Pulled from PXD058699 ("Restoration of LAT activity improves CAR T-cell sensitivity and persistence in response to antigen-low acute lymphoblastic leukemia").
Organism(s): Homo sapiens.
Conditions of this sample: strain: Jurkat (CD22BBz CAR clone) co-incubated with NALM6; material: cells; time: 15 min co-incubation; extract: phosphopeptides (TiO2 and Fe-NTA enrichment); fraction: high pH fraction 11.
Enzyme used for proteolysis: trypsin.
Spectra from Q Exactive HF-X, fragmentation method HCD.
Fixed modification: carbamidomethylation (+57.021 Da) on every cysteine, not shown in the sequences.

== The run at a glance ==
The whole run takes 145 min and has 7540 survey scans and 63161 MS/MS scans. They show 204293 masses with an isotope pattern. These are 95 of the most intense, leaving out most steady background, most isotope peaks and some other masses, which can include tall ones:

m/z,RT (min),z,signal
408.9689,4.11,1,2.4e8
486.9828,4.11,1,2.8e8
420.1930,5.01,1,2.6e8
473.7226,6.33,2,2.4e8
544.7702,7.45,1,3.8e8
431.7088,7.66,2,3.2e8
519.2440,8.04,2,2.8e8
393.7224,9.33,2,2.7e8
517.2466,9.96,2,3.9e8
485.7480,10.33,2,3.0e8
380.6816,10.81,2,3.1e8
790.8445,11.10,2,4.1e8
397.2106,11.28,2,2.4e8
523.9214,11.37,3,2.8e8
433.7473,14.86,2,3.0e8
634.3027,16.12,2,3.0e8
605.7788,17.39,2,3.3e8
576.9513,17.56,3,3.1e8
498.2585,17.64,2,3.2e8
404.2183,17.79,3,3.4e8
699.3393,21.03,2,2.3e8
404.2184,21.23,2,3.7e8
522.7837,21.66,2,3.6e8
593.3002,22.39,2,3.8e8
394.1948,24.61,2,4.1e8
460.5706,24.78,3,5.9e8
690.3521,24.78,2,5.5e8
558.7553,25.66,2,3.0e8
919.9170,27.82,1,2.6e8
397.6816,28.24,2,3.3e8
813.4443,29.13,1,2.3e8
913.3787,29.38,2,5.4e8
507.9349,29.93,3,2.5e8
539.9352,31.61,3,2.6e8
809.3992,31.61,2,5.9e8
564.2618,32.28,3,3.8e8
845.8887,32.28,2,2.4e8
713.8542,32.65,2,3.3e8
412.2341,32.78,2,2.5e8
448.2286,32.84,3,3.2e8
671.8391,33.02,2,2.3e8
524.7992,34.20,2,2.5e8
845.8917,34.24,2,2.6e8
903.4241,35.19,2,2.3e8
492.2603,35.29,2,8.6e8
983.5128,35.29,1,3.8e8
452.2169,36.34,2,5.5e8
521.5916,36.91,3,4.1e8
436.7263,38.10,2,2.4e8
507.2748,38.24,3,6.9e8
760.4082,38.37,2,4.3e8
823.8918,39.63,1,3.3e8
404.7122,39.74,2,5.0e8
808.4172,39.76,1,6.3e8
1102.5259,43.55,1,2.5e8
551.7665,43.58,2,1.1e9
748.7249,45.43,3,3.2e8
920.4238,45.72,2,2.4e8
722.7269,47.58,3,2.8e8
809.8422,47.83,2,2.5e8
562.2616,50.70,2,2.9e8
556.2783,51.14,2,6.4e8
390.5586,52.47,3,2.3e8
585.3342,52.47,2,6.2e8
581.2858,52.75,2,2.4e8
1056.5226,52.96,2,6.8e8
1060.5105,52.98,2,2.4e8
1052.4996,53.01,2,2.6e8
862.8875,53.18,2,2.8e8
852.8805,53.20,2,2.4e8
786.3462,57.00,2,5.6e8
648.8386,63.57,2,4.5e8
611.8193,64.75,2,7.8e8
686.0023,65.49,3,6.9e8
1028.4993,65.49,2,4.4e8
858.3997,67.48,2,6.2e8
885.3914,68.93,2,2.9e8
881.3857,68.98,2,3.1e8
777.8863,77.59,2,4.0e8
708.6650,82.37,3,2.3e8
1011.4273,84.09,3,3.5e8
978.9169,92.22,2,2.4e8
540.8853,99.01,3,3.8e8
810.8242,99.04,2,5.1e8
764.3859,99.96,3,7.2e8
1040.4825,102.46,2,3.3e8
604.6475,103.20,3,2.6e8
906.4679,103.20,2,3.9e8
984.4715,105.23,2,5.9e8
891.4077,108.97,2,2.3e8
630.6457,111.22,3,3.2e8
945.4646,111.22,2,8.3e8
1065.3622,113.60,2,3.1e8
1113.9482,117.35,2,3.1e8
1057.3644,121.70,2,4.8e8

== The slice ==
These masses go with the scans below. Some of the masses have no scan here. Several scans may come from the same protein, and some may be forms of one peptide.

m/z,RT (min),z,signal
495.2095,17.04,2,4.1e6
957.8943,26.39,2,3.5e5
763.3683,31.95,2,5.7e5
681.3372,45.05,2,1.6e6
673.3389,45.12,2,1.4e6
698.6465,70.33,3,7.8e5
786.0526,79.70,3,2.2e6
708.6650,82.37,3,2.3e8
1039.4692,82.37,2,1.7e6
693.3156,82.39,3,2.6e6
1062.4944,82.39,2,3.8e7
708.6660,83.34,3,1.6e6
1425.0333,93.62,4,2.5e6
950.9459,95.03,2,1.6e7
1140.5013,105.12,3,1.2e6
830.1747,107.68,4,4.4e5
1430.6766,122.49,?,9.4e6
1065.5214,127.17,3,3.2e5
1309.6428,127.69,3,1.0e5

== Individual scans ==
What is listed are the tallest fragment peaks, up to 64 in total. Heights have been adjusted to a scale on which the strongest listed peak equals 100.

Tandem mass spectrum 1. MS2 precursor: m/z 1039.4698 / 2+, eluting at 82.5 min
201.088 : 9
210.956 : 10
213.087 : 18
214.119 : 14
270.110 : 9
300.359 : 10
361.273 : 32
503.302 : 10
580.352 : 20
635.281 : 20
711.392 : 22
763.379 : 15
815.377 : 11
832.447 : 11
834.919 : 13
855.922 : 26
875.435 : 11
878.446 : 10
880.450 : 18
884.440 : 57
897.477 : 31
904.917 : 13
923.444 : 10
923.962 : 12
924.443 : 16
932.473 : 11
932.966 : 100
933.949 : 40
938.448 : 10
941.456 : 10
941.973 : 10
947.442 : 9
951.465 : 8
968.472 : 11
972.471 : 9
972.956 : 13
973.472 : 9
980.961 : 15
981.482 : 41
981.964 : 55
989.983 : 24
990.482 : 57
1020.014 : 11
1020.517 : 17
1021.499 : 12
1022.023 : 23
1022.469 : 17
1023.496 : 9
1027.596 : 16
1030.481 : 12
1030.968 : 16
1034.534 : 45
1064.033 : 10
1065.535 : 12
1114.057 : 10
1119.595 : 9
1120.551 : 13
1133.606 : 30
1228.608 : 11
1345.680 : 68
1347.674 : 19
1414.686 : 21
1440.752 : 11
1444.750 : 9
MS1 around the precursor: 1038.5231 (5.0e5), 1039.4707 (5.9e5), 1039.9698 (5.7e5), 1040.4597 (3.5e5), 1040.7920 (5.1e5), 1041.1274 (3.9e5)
Assigned peaks:
213.09	b2
270.11	b3
580.35	y6
635.28	b7-H3PO4
711.39	y7
855.92	y16-H3PO4++
880.45	y8-NH3
884.44	y17-H3PO4++
897.48	y8
904.92	y16++
932.97	y18-H3PO4++
972.96	y18-H2O++
981.96	y18++
990.48	prec-H3PO4++
1030.97	prec-NH3++
1034.53	y9
1133.61	y10
1345.68	y12
Best hit: DPGPAQS[Phospho]PDVHWMGTGALR[Label:13C(6)] (prob. 99%)
Protein: Zinc finger protein 445 (ZNF445, P59923)

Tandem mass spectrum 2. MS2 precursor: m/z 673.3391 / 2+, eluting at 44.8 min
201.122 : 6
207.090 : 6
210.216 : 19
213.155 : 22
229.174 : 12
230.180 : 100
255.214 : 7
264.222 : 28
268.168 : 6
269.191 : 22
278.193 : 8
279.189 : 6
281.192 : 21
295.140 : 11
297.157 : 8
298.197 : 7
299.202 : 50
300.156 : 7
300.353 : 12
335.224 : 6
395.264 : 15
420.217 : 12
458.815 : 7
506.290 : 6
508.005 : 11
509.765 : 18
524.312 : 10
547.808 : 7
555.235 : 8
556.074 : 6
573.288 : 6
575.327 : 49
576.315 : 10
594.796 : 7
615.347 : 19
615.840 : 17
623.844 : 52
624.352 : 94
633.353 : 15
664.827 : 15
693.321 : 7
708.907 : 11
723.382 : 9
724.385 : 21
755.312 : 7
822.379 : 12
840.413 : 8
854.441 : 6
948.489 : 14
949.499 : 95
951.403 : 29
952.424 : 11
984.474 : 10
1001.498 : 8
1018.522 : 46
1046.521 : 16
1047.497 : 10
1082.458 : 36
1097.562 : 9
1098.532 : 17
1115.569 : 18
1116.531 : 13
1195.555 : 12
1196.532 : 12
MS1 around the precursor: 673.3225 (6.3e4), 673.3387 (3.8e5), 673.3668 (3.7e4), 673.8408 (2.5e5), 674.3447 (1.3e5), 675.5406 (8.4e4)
Assigned peaks:
213.16	b2-NH3
230.18	b2
264.22	y2
297.16	PQA internal
299.20	b3-H3PO4
395.26	y3
506.29	y4-H2O
509.77	y9-H3PO4++
524.31	y4
624.35	prec-H3PO4++
664.83	prec-NH3++
693.32	b6
724.39	y6
822.38	b7
949.50	y8
951.40	b8
984.47	b9-H3PO4
1018.52	y9-H3PO4
1082.46	b9
1097.56	b10-H3PO4
1115.57	y10-H3PO4
1195.56	b10
1196.53	y10-NH3
Best hit: K[Label:2H(4)]PS[Phospho]PQAEEMLK[Label:2H(4)] (prob. 99%)
Protein: MAD2L1-binding protein (MAD2L1BP, Q15013)

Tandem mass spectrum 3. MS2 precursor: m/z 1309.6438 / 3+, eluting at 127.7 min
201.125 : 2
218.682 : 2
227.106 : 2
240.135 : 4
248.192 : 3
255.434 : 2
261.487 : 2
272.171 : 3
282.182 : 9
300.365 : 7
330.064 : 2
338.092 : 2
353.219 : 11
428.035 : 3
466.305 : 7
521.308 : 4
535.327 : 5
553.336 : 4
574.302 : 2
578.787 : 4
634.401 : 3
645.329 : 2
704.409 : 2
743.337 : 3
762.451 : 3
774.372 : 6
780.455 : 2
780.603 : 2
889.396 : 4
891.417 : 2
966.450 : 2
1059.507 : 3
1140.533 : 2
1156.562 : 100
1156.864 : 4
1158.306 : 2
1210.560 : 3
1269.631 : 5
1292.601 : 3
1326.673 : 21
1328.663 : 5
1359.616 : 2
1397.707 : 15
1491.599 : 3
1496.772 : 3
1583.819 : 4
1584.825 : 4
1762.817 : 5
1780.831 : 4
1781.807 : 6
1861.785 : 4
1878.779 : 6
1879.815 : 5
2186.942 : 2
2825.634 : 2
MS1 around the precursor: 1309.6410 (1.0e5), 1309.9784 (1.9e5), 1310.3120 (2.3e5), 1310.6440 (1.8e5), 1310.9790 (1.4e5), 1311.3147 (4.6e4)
Assigned peaks:
201.13	LS internal
240.14	b3-H3PO4
272.17	y2
282.18	IPA internal
353.22	b4-H3PO4
466.31	PALAL internal
553.34	PALALS internal
574.30	y5
578.79	y11++
645.33	y6
774.37	y7
889.40	y8
1059.51	y10
1156.56	y11
1269.63	y12
1326.67	y13
1397.71	y14
1496.77	y15
1583.82	y16
1584.83	y16 iso1
1780.83	b17-H3PO4
1861.79	b17-NH3
1878.78	b17
Best hit: AS[Phospho]VLSQM[Oxidation]SFASQSM[Oxidation]PTIPALALSVAGIPGLDEANTSPR (prob. 55%); else ASVLSQM[Oxidation]S[Phospho]FASQSM[Oxidation]PTIPALALSVAGIPGLDEANTSPR (prob. 10%); else ASVLS[Phospho]QM[Oxidation]SFASQSM[Oxidation]PTIPALALSVAGIPGLDEANTSPR (prob. 10%); else ASVLSQM[Oxidation]SFASQS[Phospho]M[Oxidation]PTIPALALSVAGIPGLDEANTSPR (prob. 5%)
These differ only in where the modification sits.
Protein: Dedicator of cytokinesis protein 2 (DOCK2, Q92608), if the peptide is right

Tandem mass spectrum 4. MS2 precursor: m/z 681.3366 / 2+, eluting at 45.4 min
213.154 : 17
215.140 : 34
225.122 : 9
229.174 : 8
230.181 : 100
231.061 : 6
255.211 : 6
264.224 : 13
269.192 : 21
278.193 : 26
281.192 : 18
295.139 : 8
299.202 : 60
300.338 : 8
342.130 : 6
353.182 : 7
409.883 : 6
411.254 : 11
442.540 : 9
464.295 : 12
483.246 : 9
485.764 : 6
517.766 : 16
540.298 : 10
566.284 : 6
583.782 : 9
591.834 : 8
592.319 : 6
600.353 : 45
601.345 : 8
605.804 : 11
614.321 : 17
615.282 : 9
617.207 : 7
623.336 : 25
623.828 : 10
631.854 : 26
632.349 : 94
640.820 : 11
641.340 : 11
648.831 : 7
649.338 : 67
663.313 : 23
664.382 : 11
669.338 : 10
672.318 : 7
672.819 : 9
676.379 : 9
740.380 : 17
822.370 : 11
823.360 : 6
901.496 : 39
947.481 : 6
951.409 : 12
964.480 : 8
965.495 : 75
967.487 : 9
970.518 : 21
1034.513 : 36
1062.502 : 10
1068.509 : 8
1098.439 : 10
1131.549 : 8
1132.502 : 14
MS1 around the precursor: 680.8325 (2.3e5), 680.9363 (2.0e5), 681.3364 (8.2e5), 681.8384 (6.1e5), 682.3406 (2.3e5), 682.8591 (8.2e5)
Against scan 2, this peptide measures about 15.99 Da heavier. The peaks in common include that scan's b2, b7, b8 and y2. Shifted by that mass: scan 2's b9 to 1098.44, y3 to 411.25, y4 to 540.30, y6 to 740.38, y8 to 965.50.
Assigned peaks:
213.15	b2-NH3
230.18	b2
264.22	y2
299.20	b3-H3PO4
411.25	y3
483.25	y8++
517.77	y9-H3PO4++
540.30	y4
566.28	y10-H3PO4++
615.28	y10++
632.35	prec-H3PO4++
649.34	prec-CH4SO++
669.34	y5
672.32	prec-H2O++
672.82	prec-NH3++
676.38	y6-CH4SO
740.38	y6
822.37	b7
901.50	y8-CH4SO
947.48	y8-H2O
951.41	b8
965.50	y8
1034.51	y9-H3PO4
1098.44	b9
1131.55	y10-H3PO4
1132.50	y9
Best hit: K[Label:2H(4)]PS[Phospho]PQAEEM[Oxidation]LK[Label:2H(4)] (prob. 99%)
Protein: MAD2L1-binding protein (MAD2L1BP, Q15013)

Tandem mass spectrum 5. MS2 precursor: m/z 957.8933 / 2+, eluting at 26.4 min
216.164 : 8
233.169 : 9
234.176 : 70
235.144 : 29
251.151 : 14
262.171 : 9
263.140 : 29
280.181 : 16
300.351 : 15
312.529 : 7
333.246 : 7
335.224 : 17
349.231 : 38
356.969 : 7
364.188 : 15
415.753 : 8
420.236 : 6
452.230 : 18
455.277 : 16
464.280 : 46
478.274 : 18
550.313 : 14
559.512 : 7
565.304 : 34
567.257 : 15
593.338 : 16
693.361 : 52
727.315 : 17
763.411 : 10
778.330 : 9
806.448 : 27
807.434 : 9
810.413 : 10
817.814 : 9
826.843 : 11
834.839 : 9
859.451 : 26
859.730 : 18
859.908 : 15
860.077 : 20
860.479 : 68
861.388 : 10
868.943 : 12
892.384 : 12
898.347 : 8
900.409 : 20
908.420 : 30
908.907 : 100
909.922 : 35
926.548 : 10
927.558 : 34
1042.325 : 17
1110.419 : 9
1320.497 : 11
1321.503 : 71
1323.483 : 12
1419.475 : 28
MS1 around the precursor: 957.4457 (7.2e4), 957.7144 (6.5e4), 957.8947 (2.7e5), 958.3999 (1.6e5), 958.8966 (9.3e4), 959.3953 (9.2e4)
Assigned peaks:
235.14	a2
262.17	y2-H2O
263.14	b2
280.18	y2
333.25	VTK[Label:2H(4)] internal
364.19	b3
452.23	y4
567.26	y5
727.32	y13-H3PO4++
817.81	y14-H2O++
908.91	prec-H3PO4++
1321.50	y12-H3PO4
1419.48	y12
Best hit: YVTK[Label:2H(4)]PNS[Phospho]DDEDDGDEK[Label:2H(4)] (prob. 90%)
Protein: Ubiquitin carboxyl-terminal hydrolase 11 (USP11, P51784)

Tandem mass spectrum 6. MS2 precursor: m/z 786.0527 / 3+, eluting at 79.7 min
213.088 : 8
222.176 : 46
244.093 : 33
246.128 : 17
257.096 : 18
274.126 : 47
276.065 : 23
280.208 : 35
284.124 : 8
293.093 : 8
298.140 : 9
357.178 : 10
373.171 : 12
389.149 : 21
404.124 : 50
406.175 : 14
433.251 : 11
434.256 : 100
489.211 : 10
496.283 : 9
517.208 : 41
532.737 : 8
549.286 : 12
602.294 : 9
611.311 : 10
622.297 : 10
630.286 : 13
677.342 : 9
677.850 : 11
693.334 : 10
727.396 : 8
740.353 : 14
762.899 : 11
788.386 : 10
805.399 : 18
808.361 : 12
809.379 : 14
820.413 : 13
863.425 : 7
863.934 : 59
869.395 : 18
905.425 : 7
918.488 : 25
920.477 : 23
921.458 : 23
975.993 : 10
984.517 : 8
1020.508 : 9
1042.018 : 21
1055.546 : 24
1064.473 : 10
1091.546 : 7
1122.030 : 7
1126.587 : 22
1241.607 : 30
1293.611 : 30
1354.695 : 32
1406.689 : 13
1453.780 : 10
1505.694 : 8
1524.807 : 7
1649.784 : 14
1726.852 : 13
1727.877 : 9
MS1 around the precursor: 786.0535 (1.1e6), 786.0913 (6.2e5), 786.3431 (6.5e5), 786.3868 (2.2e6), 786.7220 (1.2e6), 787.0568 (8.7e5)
Assigned peaks:
213.09	DP internal
222.18	y2
244.09	DQ internal
246.13	a2
274.13	b2
276.07	CD internal
284.12	PDA internal
357.18	DQI internal
373.17	SDAV internal
389.15	b3
404.12	CDQ internal
434.26	y4
489.21	a4
517.21	b4
549.29	y5
602.29	a5
630.29	b5
677.34	y6
677.85	y12++
727.40	y13++
762.90	y14++
788.39	y7-NH3
805.40	y7
820.41	y15++
863.93	y16++
918.49	y8
920.48	y17++
975.99	y18-NH3++
984.52	y18++
1042.02	y19++
1055.55	y9
1122.03	y20++
1126.59	y10
1241.61	y11
1354.70	y12
1453.78	y13
1524.81	y14
1726.85	y16
Best hit: ICDQISDAVLDAHLQQDPDAK[Label:2H(4)] (prob. 99%)
Protein: S-adenosylmethionine synthase isoform type-2 (MAT2A, P31153)

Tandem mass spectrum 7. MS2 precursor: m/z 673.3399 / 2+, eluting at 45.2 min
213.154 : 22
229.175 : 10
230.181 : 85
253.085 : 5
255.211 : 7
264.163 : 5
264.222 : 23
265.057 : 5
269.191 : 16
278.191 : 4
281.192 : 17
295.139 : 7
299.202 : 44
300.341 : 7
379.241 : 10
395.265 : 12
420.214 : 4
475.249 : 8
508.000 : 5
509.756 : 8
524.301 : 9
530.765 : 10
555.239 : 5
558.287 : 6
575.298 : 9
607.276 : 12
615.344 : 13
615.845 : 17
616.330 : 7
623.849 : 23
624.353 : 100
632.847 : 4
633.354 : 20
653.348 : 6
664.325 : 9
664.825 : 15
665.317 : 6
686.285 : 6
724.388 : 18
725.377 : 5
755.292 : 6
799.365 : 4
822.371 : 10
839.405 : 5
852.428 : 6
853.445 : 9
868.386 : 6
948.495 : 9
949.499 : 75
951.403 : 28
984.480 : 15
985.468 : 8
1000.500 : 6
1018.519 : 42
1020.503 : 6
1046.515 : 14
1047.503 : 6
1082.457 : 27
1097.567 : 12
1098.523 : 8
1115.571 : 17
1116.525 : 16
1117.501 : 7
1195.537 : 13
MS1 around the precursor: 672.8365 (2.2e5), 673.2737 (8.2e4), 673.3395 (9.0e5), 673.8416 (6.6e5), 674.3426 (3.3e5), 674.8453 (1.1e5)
The same precursor as scan 2 and at about the same time. Shared peaks include scan 2's b8, b9, b10, y2, y3, y4, y6 and y8.
Assigned peaks:
213.15	b2-NH3
230.18	b2
264.22	y2
265.06	PS[Phospho] internal
299.20	b3-H3PO4
395.27	y3
475.25	y8++
509.76	y9-H3PO4++
524.30	y4
555.24	PQAEE internal
558.29	y10-H3PO4++
607.28	y10++
624.35	prec-H3PO4++
653.35	y5
664.33	prec-H2O++
664.83	prec-NH3++
686.29	PQAEEM internal
724.39	y6
822.37	b7
852.43	y7
853.45	b8-H3PO4
949.50	y8
951.40	b8
984.48	b9-H3PO4
1018.52	y9-H3PO4
1082.46	b9
1097.57	b10-H3PO4
1115.57	y10-H3PO4
1195.54	b10
Best hit: K[Label:2H(4)]PS[Phospho]PQAEEMLK[Label:2H(4)] (prob. 99%)
Protein: MAD2L1-binding protein (MAD2L1BP, Q15013)

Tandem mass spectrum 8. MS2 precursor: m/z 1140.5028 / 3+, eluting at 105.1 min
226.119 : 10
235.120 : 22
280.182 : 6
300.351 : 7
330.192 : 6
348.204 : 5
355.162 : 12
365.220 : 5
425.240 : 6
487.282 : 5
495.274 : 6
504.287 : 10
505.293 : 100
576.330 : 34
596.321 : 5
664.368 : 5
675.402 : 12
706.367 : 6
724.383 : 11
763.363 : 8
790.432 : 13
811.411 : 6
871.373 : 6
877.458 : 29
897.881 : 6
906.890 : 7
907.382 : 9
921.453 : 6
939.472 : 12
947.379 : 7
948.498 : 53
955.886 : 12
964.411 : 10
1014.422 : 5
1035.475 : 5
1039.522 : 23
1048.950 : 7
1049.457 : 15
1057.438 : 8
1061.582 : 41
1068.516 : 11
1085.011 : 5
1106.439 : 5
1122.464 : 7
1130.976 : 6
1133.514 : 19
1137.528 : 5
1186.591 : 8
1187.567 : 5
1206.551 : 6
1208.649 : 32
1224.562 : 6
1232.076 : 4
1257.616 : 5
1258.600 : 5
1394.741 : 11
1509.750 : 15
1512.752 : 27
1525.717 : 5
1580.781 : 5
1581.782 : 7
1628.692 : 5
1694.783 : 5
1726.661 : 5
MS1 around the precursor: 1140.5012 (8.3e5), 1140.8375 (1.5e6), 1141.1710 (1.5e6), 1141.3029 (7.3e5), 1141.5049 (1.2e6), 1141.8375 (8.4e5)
Assigned peaks:
226.12	PQ internal
235.12	b2
280.18	y2
330.19	b3-H2O
348.20	b3
355.16	PQE internal
487.28	y4-H2O
495.27	b4
505.29	y4
576.33	y5
596.32	b5
675.40	y6
706.37	b6-H2O
724.38	b6
790.43	y7
811.41	b7
871.37	b15-H3PO4++
877.46	y8
906.89	b16-H3PO4++
921.45	b8-H2O
939.47	b8
948.50	y9
955.89	b16++
964.41	b17-H3PO4++
1057.44	b18-H3PO4++
1061.58	y10
1068.52	b9
1106.44	b18++
1130.98	b19-H3PO4++
1137.53	b10-H3PO4
1208.65	y11
1224.56	b11-H3PO4
1394.74	y12
1509.75	y13
1580.78	y14
1581.78	y14 iso1
Best hit: HPLFTQSQES[Phospho]SCDQNADWFIASDVAPQEK[Label:2H(4)] (prob. 50%); else HPLFTQSQESS[Phospho]CDQNADWFIASDVAPQEK[Label:2H(4)] (prob. 45%)
These differ only in where the modification sits.
Protein: Centrosomal protein of 97 kDa (CEP97, Q8IW35)

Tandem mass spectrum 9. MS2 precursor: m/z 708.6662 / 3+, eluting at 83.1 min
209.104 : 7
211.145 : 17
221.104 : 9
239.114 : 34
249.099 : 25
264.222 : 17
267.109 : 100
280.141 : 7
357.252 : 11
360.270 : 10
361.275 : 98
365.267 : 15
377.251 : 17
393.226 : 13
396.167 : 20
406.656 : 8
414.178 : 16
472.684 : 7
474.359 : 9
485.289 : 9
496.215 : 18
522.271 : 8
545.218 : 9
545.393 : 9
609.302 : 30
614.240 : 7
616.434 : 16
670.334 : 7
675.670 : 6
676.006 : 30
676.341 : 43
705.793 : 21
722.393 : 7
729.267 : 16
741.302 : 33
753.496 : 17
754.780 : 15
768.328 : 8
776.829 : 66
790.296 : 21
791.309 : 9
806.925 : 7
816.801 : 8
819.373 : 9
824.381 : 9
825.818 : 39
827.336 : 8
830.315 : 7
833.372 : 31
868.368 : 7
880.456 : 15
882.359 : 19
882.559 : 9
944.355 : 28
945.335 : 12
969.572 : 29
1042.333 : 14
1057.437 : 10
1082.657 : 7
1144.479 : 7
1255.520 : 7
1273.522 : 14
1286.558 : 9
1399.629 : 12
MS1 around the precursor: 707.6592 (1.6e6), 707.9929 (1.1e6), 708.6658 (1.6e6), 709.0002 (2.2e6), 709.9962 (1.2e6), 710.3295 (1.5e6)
Assigned peaks:
209.10	HA internal
211.15	IP internal
239.11	a2
249.10	b2-H2O
264.22	y2
267.11	b2
280.14	HAA internal
361.28	y3
377.25	y7++
393.23	HAAI internal
396.17	b3-H2O
414.18	b3
472.68	b8-H3PO4++
474.36	y4
485.29	y9++
545.22	b4
545.39	y5
614.24	b5-H3PO4
616.43	y6
676.01	prec-H3PO4+++
676.34	prec-H3PO4+++ iso1
705.79	b12-H3PO4++
729.27	b6-H3PO4
753.50	y7
754.78	b12++
776.83	b14-H3PO4++
790.30	b13++
806.93	y15-H3PO4++
825.82	b14++
830.32	b7-H3PO4
833.37	b15-H3PO4++
880.46	y16-H3PO4++
882.36	b15++
944.36	b8-H3PO4
969.57	y9
1042.33	b8
1057.44	b9-H3PO4
1082.66	y10
1144.48	b10-H3PO4
1273.52	b11-H3PO4
Best hit: HEFMS[Phospho]DTNLSEHAAIPLK[Label:2H(4)] (prob. 80%); else HEFMSDT[Phospho]NLSEHAAIPLK[Label:2H(4)] (prob. 15%)
These differ only in where the modification sits.
Protein: Dedicator of cytokinesis protein 2 (DOCK2, Q92608)

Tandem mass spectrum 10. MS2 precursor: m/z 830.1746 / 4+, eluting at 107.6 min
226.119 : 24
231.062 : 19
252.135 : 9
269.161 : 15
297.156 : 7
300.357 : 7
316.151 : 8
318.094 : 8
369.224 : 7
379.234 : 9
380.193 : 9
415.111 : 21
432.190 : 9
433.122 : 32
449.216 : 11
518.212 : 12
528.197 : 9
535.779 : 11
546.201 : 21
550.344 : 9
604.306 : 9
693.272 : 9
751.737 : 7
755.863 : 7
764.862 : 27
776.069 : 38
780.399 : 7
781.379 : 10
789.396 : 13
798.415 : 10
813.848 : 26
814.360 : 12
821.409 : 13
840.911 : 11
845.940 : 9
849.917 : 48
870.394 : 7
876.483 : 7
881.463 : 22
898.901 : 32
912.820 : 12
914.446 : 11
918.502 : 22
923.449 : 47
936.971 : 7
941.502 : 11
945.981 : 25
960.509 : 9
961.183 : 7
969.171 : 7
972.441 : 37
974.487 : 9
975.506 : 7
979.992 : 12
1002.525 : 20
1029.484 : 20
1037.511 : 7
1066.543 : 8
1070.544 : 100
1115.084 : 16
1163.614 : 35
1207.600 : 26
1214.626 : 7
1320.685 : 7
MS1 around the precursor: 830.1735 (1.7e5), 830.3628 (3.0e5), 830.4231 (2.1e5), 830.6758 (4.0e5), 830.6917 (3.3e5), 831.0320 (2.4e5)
Assigned peaks:
226.12	b3
269.16	a4
297.16	b4
380.19	b5-H2O
535.78	y9++
550.34	y5
604.31	y10++
776.07	y20+++
780.40	y13-H2O++
789.40	y13++
845.94	y14++
881.46	y15++
918.50	y24+++
923.45	b25+++
936.97	y16-H2O++
945.98	y16++
1002.53	y17++
1066.54	y18++
1070.54	y9
1115.08	y19++
1163.61	y20++
1207.60	y10
1320.69	y11
Best hit: AGPATS[Phospho]PPK[Label:2H(4)]TPPQLEALQELHPYMEGAQLR[Label:13C(6)] (prob. 55%); else AGPATSPPK[Label:2H(4)]T[Phospho]PPQLEALQELHPYMEGAQLR[Label:13C(6)] (prob. 30%); else AGPAT[Phospho]SPPK[Label:2H(4)]TPPQLEALQELHPYMEGAQLR[Label:13C(6)] (prob. 10%)
These differ only in where the modification sits.
Protein: Nucleolar pre-ribosomal-associated protein 1 (URB1, O60287)

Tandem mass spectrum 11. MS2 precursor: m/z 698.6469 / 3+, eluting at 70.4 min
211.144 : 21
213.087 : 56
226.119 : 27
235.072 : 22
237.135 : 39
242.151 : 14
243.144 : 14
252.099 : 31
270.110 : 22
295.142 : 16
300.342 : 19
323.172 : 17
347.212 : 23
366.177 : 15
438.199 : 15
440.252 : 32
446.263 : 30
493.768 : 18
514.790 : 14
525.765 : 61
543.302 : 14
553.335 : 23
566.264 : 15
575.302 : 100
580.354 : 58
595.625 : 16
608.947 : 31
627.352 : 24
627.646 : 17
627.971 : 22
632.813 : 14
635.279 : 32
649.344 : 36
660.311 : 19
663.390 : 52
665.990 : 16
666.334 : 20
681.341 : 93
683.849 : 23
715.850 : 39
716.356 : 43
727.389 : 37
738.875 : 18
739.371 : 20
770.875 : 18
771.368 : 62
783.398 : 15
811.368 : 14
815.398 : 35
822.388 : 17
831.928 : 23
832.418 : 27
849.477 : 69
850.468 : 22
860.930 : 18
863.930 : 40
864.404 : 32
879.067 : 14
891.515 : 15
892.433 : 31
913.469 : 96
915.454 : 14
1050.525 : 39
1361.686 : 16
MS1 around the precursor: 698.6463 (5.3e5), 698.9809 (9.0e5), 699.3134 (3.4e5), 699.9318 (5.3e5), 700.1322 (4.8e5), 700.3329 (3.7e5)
Against scan 1, the neutral mass is about 15.99 Da heavier. Recurring here: that scan's b2, b3 and y6. Shifted by that mass: that scan's y7 to 727.39, y8 to 913.47, y9 to 1050.53, y12 to 1361.69.
Assigned peaks:
213.09	b2
226.12	GPA internal
237.14	VH internal
242.15	GAL internal
252.10	b3-H2O
270.11	b3
323.17	PGPA internal
438.20	b5
493.77	y9-CH4SO++
525.77	y9++
543.30	y10-CH4SO++
566.26	b6
575.30	y10++
580.35	y6
608.95	y16+++
632.81	y11++
635.28	b7-H3PO4
649.34	y12-CH4SO++
663.39	y7-CH4SO
665.99	prec-H3PO4+++
681.34	y12++
715.85	y13-H3PO4++
716.36	y13-H3PO4++ iso1
727.39	y7
815.40	y15-H3PO4++
863.93	y16-H3PO4++
892.43	y17-H3PO4++
913.47	y8
1050.53	y9
1361.69	y12
Best hit: DPGPAQS[Phospho]PDVHWM[Oxidation]GTGALR[Label:13C(6)] (prob. 99%)
Protein: Zinc finger protein 445 (ZNF445, P59923)

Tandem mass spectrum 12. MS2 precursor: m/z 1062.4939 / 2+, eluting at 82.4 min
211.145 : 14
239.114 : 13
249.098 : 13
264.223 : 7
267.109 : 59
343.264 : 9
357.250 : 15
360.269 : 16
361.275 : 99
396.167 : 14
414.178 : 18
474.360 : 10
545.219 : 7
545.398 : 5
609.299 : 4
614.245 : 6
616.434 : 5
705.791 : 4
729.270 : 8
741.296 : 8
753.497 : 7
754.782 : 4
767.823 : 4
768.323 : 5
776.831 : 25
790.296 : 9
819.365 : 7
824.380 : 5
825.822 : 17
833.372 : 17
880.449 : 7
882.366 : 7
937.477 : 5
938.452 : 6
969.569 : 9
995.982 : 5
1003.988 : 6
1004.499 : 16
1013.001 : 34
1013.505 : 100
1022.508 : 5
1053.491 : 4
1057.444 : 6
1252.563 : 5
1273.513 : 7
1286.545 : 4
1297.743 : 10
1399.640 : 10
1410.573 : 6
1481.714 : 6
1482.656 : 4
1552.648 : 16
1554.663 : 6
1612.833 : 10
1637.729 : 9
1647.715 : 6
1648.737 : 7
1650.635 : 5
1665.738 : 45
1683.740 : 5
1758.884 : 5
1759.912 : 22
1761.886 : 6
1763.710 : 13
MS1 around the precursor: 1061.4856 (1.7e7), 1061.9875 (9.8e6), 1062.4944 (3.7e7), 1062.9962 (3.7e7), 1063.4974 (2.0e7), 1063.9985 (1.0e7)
Assigned peaks:
211.15	IP internal
239.11	a2
249.10	b2-H2O
264.22	y2
267.11	b2
343.26	y3-H2O
361.28	y3
396.17	b3-H2O
414.18	b3
474.36	y4
545.22	b4
545.40	y5
614.25	b5-H3PO4
616.43	y6
705.79	b12-H3PO4++
729.27	b6-H3PO4
753.50	y7
754.78	b12++
776.83	b14-H3PO4++
790.30	b13++
825.82	b14++
833.37	b15-H3PO4++
880.45	y16-H3PO4++
882.37	b15++
969.57	y9
1013.51	prec-H3PO4++
1053.49	prec-H2O++
1057.44	b9-H3PO4
1273.51	b11-H3PO4
1297.74	y12
1410.57	b12-H3PO4
1552.65	b14-H3PO4
1612.83	y15-H3PO4
1650.64	b14
1665.74	b15-H3PO4
1759.91	y16-H3PO4
1763.71	b15
Best hit: HEFMS[Phospho]DTNLSEHAAIPLK[Label:2H(4)] (prob. 98%)
Protein: Dedicator of cytokinesis protein 2 (DOCK2, Q92608)

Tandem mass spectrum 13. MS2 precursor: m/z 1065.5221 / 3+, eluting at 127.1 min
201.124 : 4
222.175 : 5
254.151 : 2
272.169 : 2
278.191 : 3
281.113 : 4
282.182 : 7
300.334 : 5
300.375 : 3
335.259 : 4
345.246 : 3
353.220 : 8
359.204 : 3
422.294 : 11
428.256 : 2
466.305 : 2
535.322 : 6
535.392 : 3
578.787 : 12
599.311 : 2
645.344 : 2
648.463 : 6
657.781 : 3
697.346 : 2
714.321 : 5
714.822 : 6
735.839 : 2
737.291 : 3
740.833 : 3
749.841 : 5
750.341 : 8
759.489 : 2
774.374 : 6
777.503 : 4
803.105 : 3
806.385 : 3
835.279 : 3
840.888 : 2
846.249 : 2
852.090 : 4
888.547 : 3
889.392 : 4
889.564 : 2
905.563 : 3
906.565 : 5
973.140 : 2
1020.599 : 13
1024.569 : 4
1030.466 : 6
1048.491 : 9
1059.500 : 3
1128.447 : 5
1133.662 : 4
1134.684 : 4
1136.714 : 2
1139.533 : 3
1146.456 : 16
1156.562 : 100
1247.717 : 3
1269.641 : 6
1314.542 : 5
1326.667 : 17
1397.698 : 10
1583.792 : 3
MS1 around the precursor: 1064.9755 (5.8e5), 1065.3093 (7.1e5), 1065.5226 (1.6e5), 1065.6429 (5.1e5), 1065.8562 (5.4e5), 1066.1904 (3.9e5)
Assigned peaks:
201.12	LS internal
272.17	y2
282.18	IPA internal
353.22	PALA internal
359.20	y3
466.31	PALAL internal
578.79	y11++
737.29	b7-H3PO4
774.37	y7
835.28	b7
889.39	y8
1048.49	b10-H3PO4
1059.50	y10
1128.45	b10-H2O
1139.53	y11-NH3
1146.46	b10
1156.56	y11
1269.64	y12
1314.54	b12
1326.67	y13
1397.70	y14
1583.79	y16
Best hit: S[Phospho]FASQSM[Oxidation]PTIPALALSVAGIPGLDEANTSPR (prob. 55%); else SFAS[Phospho]QSM[Oxidation]PTIPALALSVAGIPGLDEANTSPR (prob. 15%); else SFASQS[Phospho]M[Oxidation]PTIPALALSVAGIPGLDEANTSPR (prob. 15%)
These differ only in where the modification sits.
Protein: Dedicator of cytokinesis protein 2 (DOCK2, Q92608)

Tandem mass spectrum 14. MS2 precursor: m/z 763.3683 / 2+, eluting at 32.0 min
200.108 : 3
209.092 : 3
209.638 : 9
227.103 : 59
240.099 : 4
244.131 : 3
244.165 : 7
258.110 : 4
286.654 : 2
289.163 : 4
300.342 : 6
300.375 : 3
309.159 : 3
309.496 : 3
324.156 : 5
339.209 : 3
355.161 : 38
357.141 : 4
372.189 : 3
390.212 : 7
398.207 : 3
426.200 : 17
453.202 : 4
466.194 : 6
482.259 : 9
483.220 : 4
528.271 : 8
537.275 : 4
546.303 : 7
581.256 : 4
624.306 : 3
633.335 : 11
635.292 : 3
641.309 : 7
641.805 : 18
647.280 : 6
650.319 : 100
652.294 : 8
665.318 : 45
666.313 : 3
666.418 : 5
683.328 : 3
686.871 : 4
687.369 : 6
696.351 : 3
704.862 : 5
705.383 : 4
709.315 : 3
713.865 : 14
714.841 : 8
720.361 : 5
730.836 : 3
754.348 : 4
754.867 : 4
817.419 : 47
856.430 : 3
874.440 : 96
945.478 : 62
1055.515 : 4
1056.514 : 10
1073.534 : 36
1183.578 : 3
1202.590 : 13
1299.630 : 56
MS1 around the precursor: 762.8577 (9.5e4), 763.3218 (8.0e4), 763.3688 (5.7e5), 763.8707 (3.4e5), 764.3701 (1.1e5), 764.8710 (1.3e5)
Assigned peaks:
209.09	b2-H2O
227.10	b2
240.10	EQ-H2O internal
244.13	SGV internal
258.11	EQ internal
289.16	y2
324.16	b3
355.16	PEQ internal
372.19	GVTN internal
390.21	y3
426.20	PEQA internal
453.20	b4
483.22	PEQAG internal
528.27	y11-H2O++
537.28	y11++
546.30	y5
581.26	b5
633.34	y6
641.31	y13-H2O++
641.81	y13-NH3++
650.32	y13++
652.29	b6
709.32	b7
714.84	y14++
720.36	y7
754.87	prec-NH3++
817.42	y8
856.43	y9-H2O
874.44	y9
945.48	y10
1055.52	y11-H2O
1056.51	y11-NH3
1073.53	y11
1202.59	y12
1299.63	y13
Best hit: PEPEQAGPSSGVTNR (prob. 99%)
Protein: Ubiquitin carboxyl-terminal hydrolase 11 (USP11, P51784)

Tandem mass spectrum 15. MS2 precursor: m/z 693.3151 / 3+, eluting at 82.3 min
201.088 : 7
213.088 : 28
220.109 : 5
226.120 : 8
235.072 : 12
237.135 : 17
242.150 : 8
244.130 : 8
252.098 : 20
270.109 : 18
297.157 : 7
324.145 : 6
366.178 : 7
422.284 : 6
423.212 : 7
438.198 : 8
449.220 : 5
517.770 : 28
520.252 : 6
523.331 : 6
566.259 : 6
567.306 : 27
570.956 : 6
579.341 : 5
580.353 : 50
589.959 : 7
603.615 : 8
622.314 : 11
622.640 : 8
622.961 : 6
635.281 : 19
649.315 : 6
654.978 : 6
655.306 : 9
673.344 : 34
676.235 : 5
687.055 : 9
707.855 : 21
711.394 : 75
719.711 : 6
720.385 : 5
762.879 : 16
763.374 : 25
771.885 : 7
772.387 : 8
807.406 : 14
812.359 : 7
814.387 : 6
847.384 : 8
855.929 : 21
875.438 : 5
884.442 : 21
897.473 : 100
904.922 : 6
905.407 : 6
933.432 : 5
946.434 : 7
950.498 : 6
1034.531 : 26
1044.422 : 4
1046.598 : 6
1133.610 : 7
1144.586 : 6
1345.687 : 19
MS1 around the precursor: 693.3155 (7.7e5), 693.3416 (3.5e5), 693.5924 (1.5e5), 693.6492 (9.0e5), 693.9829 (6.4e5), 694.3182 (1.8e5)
Same neutral mass as scan 1, in a different charge state and at about the same time. Recurring here: that scan's b3, y6, y7, y8, y9, y10, y12 and y16++.
Assigned peaks:
213.09	b2
226.12	GPA internal
237.14	VH internal
242.15	GAL internal
252.10	b3-H2O
270.11	b3
297.16	PAQ internal
324.15	HW internal
422.28	y4
438.20	b5
517.77	y9++
523.33	y5
566.26	b6
567.31	y10++
580.35	y6
603.62	y16+++
635.28	b7-H3PO4
654.98	y18+++
655.31	y18+++ iso1
673.34	y12++
676.24	PAQS[Phospho]PD internal
707.86	y13-H3PO4++
711.39	y7
771.89	y14-H3PO4++
772.39	y14-H3PO4++ iso1
807.41	y15-H3PO4++
812.36	y14-NH3++
847.38	y15-H2O++
855.93	y16-H3PO4++
884.44	y17-H3PO4++
897.47	y8
904.92	y16++
933.43	y17++
946.43	b10-H3PO4
1034.53	y9
1133.61	y10
1345.69	y12
Best hit: DPGPAQS[Phospho]PDVHWMGTGALR[Label:13C(6)] (prob. 99%)
Protein: Zinc finger protein 445 (ZNF445, P59923)

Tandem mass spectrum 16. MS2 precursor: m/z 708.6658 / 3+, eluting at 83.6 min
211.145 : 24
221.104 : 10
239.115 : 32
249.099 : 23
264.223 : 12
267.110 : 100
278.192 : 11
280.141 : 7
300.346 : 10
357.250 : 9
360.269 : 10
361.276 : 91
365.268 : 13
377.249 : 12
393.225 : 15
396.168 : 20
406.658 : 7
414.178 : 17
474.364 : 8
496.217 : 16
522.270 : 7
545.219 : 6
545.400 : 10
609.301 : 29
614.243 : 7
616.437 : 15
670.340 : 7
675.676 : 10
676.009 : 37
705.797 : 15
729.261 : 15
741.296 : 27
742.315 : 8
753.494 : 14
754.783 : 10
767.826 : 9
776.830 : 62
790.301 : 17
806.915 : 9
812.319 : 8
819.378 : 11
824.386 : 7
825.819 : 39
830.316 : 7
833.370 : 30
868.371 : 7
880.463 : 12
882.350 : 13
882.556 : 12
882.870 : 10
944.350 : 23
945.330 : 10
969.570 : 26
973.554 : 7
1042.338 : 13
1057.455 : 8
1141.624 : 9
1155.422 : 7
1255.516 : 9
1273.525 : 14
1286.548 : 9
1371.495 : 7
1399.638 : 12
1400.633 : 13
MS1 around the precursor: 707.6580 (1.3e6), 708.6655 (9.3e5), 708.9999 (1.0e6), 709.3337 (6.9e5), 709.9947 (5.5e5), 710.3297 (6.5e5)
Same neutral mass as scan 12, at another charge. Recurring here: that scan's b14++, y2, y3, y4, y5, y6, y7 and y9.
Assigned peaks:
211.15	IP internal
239.12	a2
249.10	b2-H2O
264.22	y2
267.11	b2
280.14	HAA internal
361.28	y3
377.25	y7++
393.23	HAAI internal
396.17	b3-H2O
414.18	b3
474.36	y4
545.22	b4
545.40	y5
614.24	b5-H3PO4
616.44	y6
676.01	prec-H3PO4+++
705.80	b12-H3PO4++
729.26	b6-H3PO4
753.49	y7
754.78	b12++
776.83	b14-H3PO4++
790.30	b13++
806.92	y15-H3PO4++
825.82	b14++
830.32	b7-H3PO4
833.37	b15-H3PO4++
880.46	y16-H3PO4++
969.57	y9
1042.34	b8
1155.42	b9
1273.53	b11-H3PO4
1371.50	b11
Best hit: HEFMS[Phospho]DTNLSEHAAIPLK[Label:2H(4)] (prob. 80%); else HEFMSDT[Phospho]NLSEHAAIPLK[Label:2H(4)] (prob. 20%)
These differ only in where the modification sits.
Protein: Dedicator of cytokinesis protein 2 (DOCK2, Q92608)

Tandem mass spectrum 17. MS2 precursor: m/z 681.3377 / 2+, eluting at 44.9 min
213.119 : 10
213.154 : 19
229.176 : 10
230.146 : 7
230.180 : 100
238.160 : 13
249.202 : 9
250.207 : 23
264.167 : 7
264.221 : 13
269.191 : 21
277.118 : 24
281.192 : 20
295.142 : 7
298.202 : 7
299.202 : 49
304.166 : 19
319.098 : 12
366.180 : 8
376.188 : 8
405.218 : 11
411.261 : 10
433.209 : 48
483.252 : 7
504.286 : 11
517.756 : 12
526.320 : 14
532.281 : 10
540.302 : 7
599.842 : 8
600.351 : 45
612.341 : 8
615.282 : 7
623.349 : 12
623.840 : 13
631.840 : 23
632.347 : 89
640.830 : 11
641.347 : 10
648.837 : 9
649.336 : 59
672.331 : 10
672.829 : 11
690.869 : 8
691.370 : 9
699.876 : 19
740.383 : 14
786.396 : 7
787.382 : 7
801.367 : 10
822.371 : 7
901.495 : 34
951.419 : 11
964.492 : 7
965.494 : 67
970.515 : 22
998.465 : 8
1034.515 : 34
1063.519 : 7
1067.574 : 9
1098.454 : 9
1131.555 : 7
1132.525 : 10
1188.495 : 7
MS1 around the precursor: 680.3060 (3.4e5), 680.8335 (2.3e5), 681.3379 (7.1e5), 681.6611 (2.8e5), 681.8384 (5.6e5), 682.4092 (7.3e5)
Same precursor as scan 4 and at about the same time. The peaks in common include scan 4's b9, y2, y3, y4, y6, y8, y8++ and y10++.
Assigned peaks:
213.15	b2-NH3
230.18	b2
264.22	y2
299.20	b3-H3PO4
411.26	y3
483.25	y8++
517.76	y9-H3PO4++
540.30	y4
615.28	y10++
632.35	prec-H3PO4++
649.34	prec-CH4SO++
672.33	prec-H2O++
672.83	prec-NH3++
740.38	y6
822.37	b7
901.50	y8-CH4SO
951.42	b8
965.49	y8
1034.52	y9-H3PO4
1098.45	b9
1131.56	y10-H3PO4
Best hit: K[Label:2H(4)]PS[Phospho]PQAEEM[Oxidation]LK[Label:2H(4)] (prob. 99%)
Protein: MAD2L1-binding protein (MAD2L1BP, Q15013)

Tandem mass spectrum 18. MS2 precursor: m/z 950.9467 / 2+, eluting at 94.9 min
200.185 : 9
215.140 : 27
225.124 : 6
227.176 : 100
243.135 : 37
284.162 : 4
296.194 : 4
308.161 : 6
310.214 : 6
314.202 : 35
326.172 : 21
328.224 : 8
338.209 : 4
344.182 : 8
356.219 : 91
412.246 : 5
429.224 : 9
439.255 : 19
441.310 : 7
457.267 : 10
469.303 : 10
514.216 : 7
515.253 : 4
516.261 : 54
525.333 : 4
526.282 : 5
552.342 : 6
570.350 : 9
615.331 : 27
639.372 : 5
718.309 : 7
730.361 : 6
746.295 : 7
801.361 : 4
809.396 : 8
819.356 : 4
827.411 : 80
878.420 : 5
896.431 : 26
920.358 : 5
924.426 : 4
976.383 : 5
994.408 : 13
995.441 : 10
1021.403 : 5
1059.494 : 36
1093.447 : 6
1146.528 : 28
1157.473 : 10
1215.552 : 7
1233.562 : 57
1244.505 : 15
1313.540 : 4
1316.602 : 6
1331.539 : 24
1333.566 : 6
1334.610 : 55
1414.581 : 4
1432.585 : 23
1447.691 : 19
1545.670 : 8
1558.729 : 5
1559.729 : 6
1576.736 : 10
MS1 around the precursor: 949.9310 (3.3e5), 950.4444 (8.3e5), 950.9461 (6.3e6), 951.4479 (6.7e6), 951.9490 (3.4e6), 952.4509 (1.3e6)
Assigned peaks:
215.14	LT internal
225.12	LE-H2O internal
227.18	b2
243.14	LE internal
296.19	y2-H2O
314.20	y2
326.17	ELT-H2O internal
328.22	a3
338.21	b3-H2O
344.18	ELT internal
356.22	b3
441.31	a4
457.27	LELT internal
469.30	b4
514.22	PDVSD internal
516.26	y4
552.34	b5-H2O
570.35	b5
615.33	y5
639.37	b6-H2O
730.36	y6
809.40	y7-H2O
827.41	y7
896.43	y8-H3PO4
994.41	y8
1059.49	y9-H3PO4
1146.53	y10-H3PO4
1157.47	y9
1233.56	y11-H3PO4
1244.51	y10
1331.54	y11
1334.61	y12-H3PO4
1414.58	y12-H2O
1432.59	y12
1447.69	y13-H3PO4
1545.67	y13
1576.74	y14-H3PO4
Best hit: LLELTSSYS[Phospho]PDVSDYK[Label:2H(4)] (prob. 99%)
Protein: Coilin (COIL, P38432)

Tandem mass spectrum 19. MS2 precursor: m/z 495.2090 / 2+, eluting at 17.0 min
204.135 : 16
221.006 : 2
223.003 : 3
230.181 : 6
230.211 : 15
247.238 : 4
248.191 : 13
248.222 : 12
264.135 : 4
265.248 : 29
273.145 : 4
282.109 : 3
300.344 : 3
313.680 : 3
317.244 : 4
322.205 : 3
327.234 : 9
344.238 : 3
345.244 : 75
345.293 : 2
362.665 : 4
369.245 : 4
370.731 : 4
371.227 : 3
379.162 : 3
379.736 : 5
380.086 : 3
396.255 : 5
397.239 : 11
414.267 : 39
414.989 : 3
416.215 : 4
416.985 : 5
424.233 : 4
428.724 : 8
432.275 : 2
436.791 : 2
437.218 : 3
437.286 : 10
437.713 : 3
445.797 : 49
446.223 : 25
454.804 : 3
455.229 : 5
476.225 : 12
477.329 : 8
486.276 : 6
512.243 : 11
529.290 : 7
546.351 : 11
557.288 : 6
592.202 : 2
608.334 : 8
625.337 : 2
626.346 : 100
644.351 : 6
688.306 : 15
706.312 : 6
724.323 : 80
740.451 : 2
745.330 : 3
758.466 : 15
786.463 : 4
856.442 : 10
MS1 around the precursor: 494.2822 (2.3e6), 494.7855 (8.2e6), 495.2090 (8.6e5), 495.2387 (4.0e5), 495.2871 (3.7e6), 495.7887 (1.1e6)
Assigned peaks: -
Best hit: unknown

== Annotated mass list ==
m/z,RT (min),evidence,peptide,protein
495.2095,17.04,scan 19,unknown,-
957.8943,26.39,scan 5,YVTK[Label:2H(4)]PNS[Phospho]DDEDDGDEK[Label:2H(4)],USP11
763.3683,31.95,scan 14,PEPEQAGPSSGVTNR,USP11
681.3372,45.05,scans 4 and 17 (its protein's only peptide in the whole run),K[Label:2H(4)]PS[Phospho]PQAEEM[Oxidation]LK[Label:2H(4)],MAD2L1BP (rests on one peptide)
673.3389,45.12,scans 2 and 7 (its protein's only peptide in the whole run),K[Label:2H(4)]PS[Phospho]PQAEEMLK[Label:2H(4)],MAD2L1BP (rests on one peptide)
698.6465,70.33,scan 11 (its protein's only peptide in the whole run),DPGPAQS[Phospho]PDVHWM[Oxidation]GTGALR[Label:13C(6)],ZNF445 (rests on one peptide)
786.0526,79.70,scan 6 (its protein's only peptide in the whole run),ICDQISDAVLDAHLQQDPDAK[Label:2H(4)],MAT2A (rests on one peptide)
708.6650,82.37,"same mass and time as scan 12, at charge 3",HEFMS[Phospho]DTNLSEHAAIPLK[Label:2H(4)],DOCK2
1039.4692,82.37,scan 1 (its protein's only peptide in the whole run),DPGPAQS[Phospho]PDVHWMGTGALR[Label:13C(6)],ZNF445 (rests on one peptide)
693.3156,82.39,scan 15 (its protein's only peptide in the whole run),DPGPAQS[Phospho]PDVHWMGTGALR[Label:13C(6)],ZNF445 (rests on one peptide)
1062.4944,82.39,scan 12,HEFMS[Phospho]DTNLSEHAAIPLK[Label:2H(4)],DOCK2
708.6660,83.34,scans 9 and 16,HEFMS[Phospho]DTNLSEHAAIPLK[Label:2H(4)] (site uncertain),DOCK2
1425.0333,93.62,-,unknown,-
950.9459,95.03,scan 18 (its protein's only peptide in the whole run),LLELTSSYS[Phospho]PDVSDYK[Label:2H(4)],COIL (rests on one peptide)
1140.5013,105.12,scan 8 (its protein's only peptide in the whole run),HPLFTQSQES[Phospho]SCDQNADWFIASDVAPQEK[Label:2H(4)] (site uncertain),CEP97 (rests on one peptide)
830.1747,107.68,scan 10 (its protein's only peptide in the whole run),AGPATS[Phospho]PPK[Label:2H(4)]TPPQLEALQELHPYMEGAQLR[Label:13C(6)] (site uncertain),URB1 (rests on one peptide)
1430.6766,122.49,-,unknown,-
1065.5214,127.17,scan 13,S[Phospho]FASQSM[Oxidation]PTIPALALSVAGIPGLDEANTSPR (site uncertain),DOCK2
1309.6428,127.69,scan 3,AS[Phospho]VLSQM[Oxidation]SFASQSM[Oxidation]PTIPALALSVAGIPGLDEANTSPR (uncertain),"DOCK2, if the peptide is right"

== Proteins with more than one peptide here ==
- Scans 5 and 14: 2 peptides of Ubiquitin carboxyl-terminal hydrolase 11 (USP11, P51784). These scans cover residues 642-657 and 679-693 of its 963 residues.
- Scans 9, 12, 13 and 16: 2 peptides of Dedicator of cytokinesis protein 2 (DOCK2, Q92608). These scans cover residues 1727-1744 and 1752-1782 of its 1830 residues. Scan 3 may belong here too.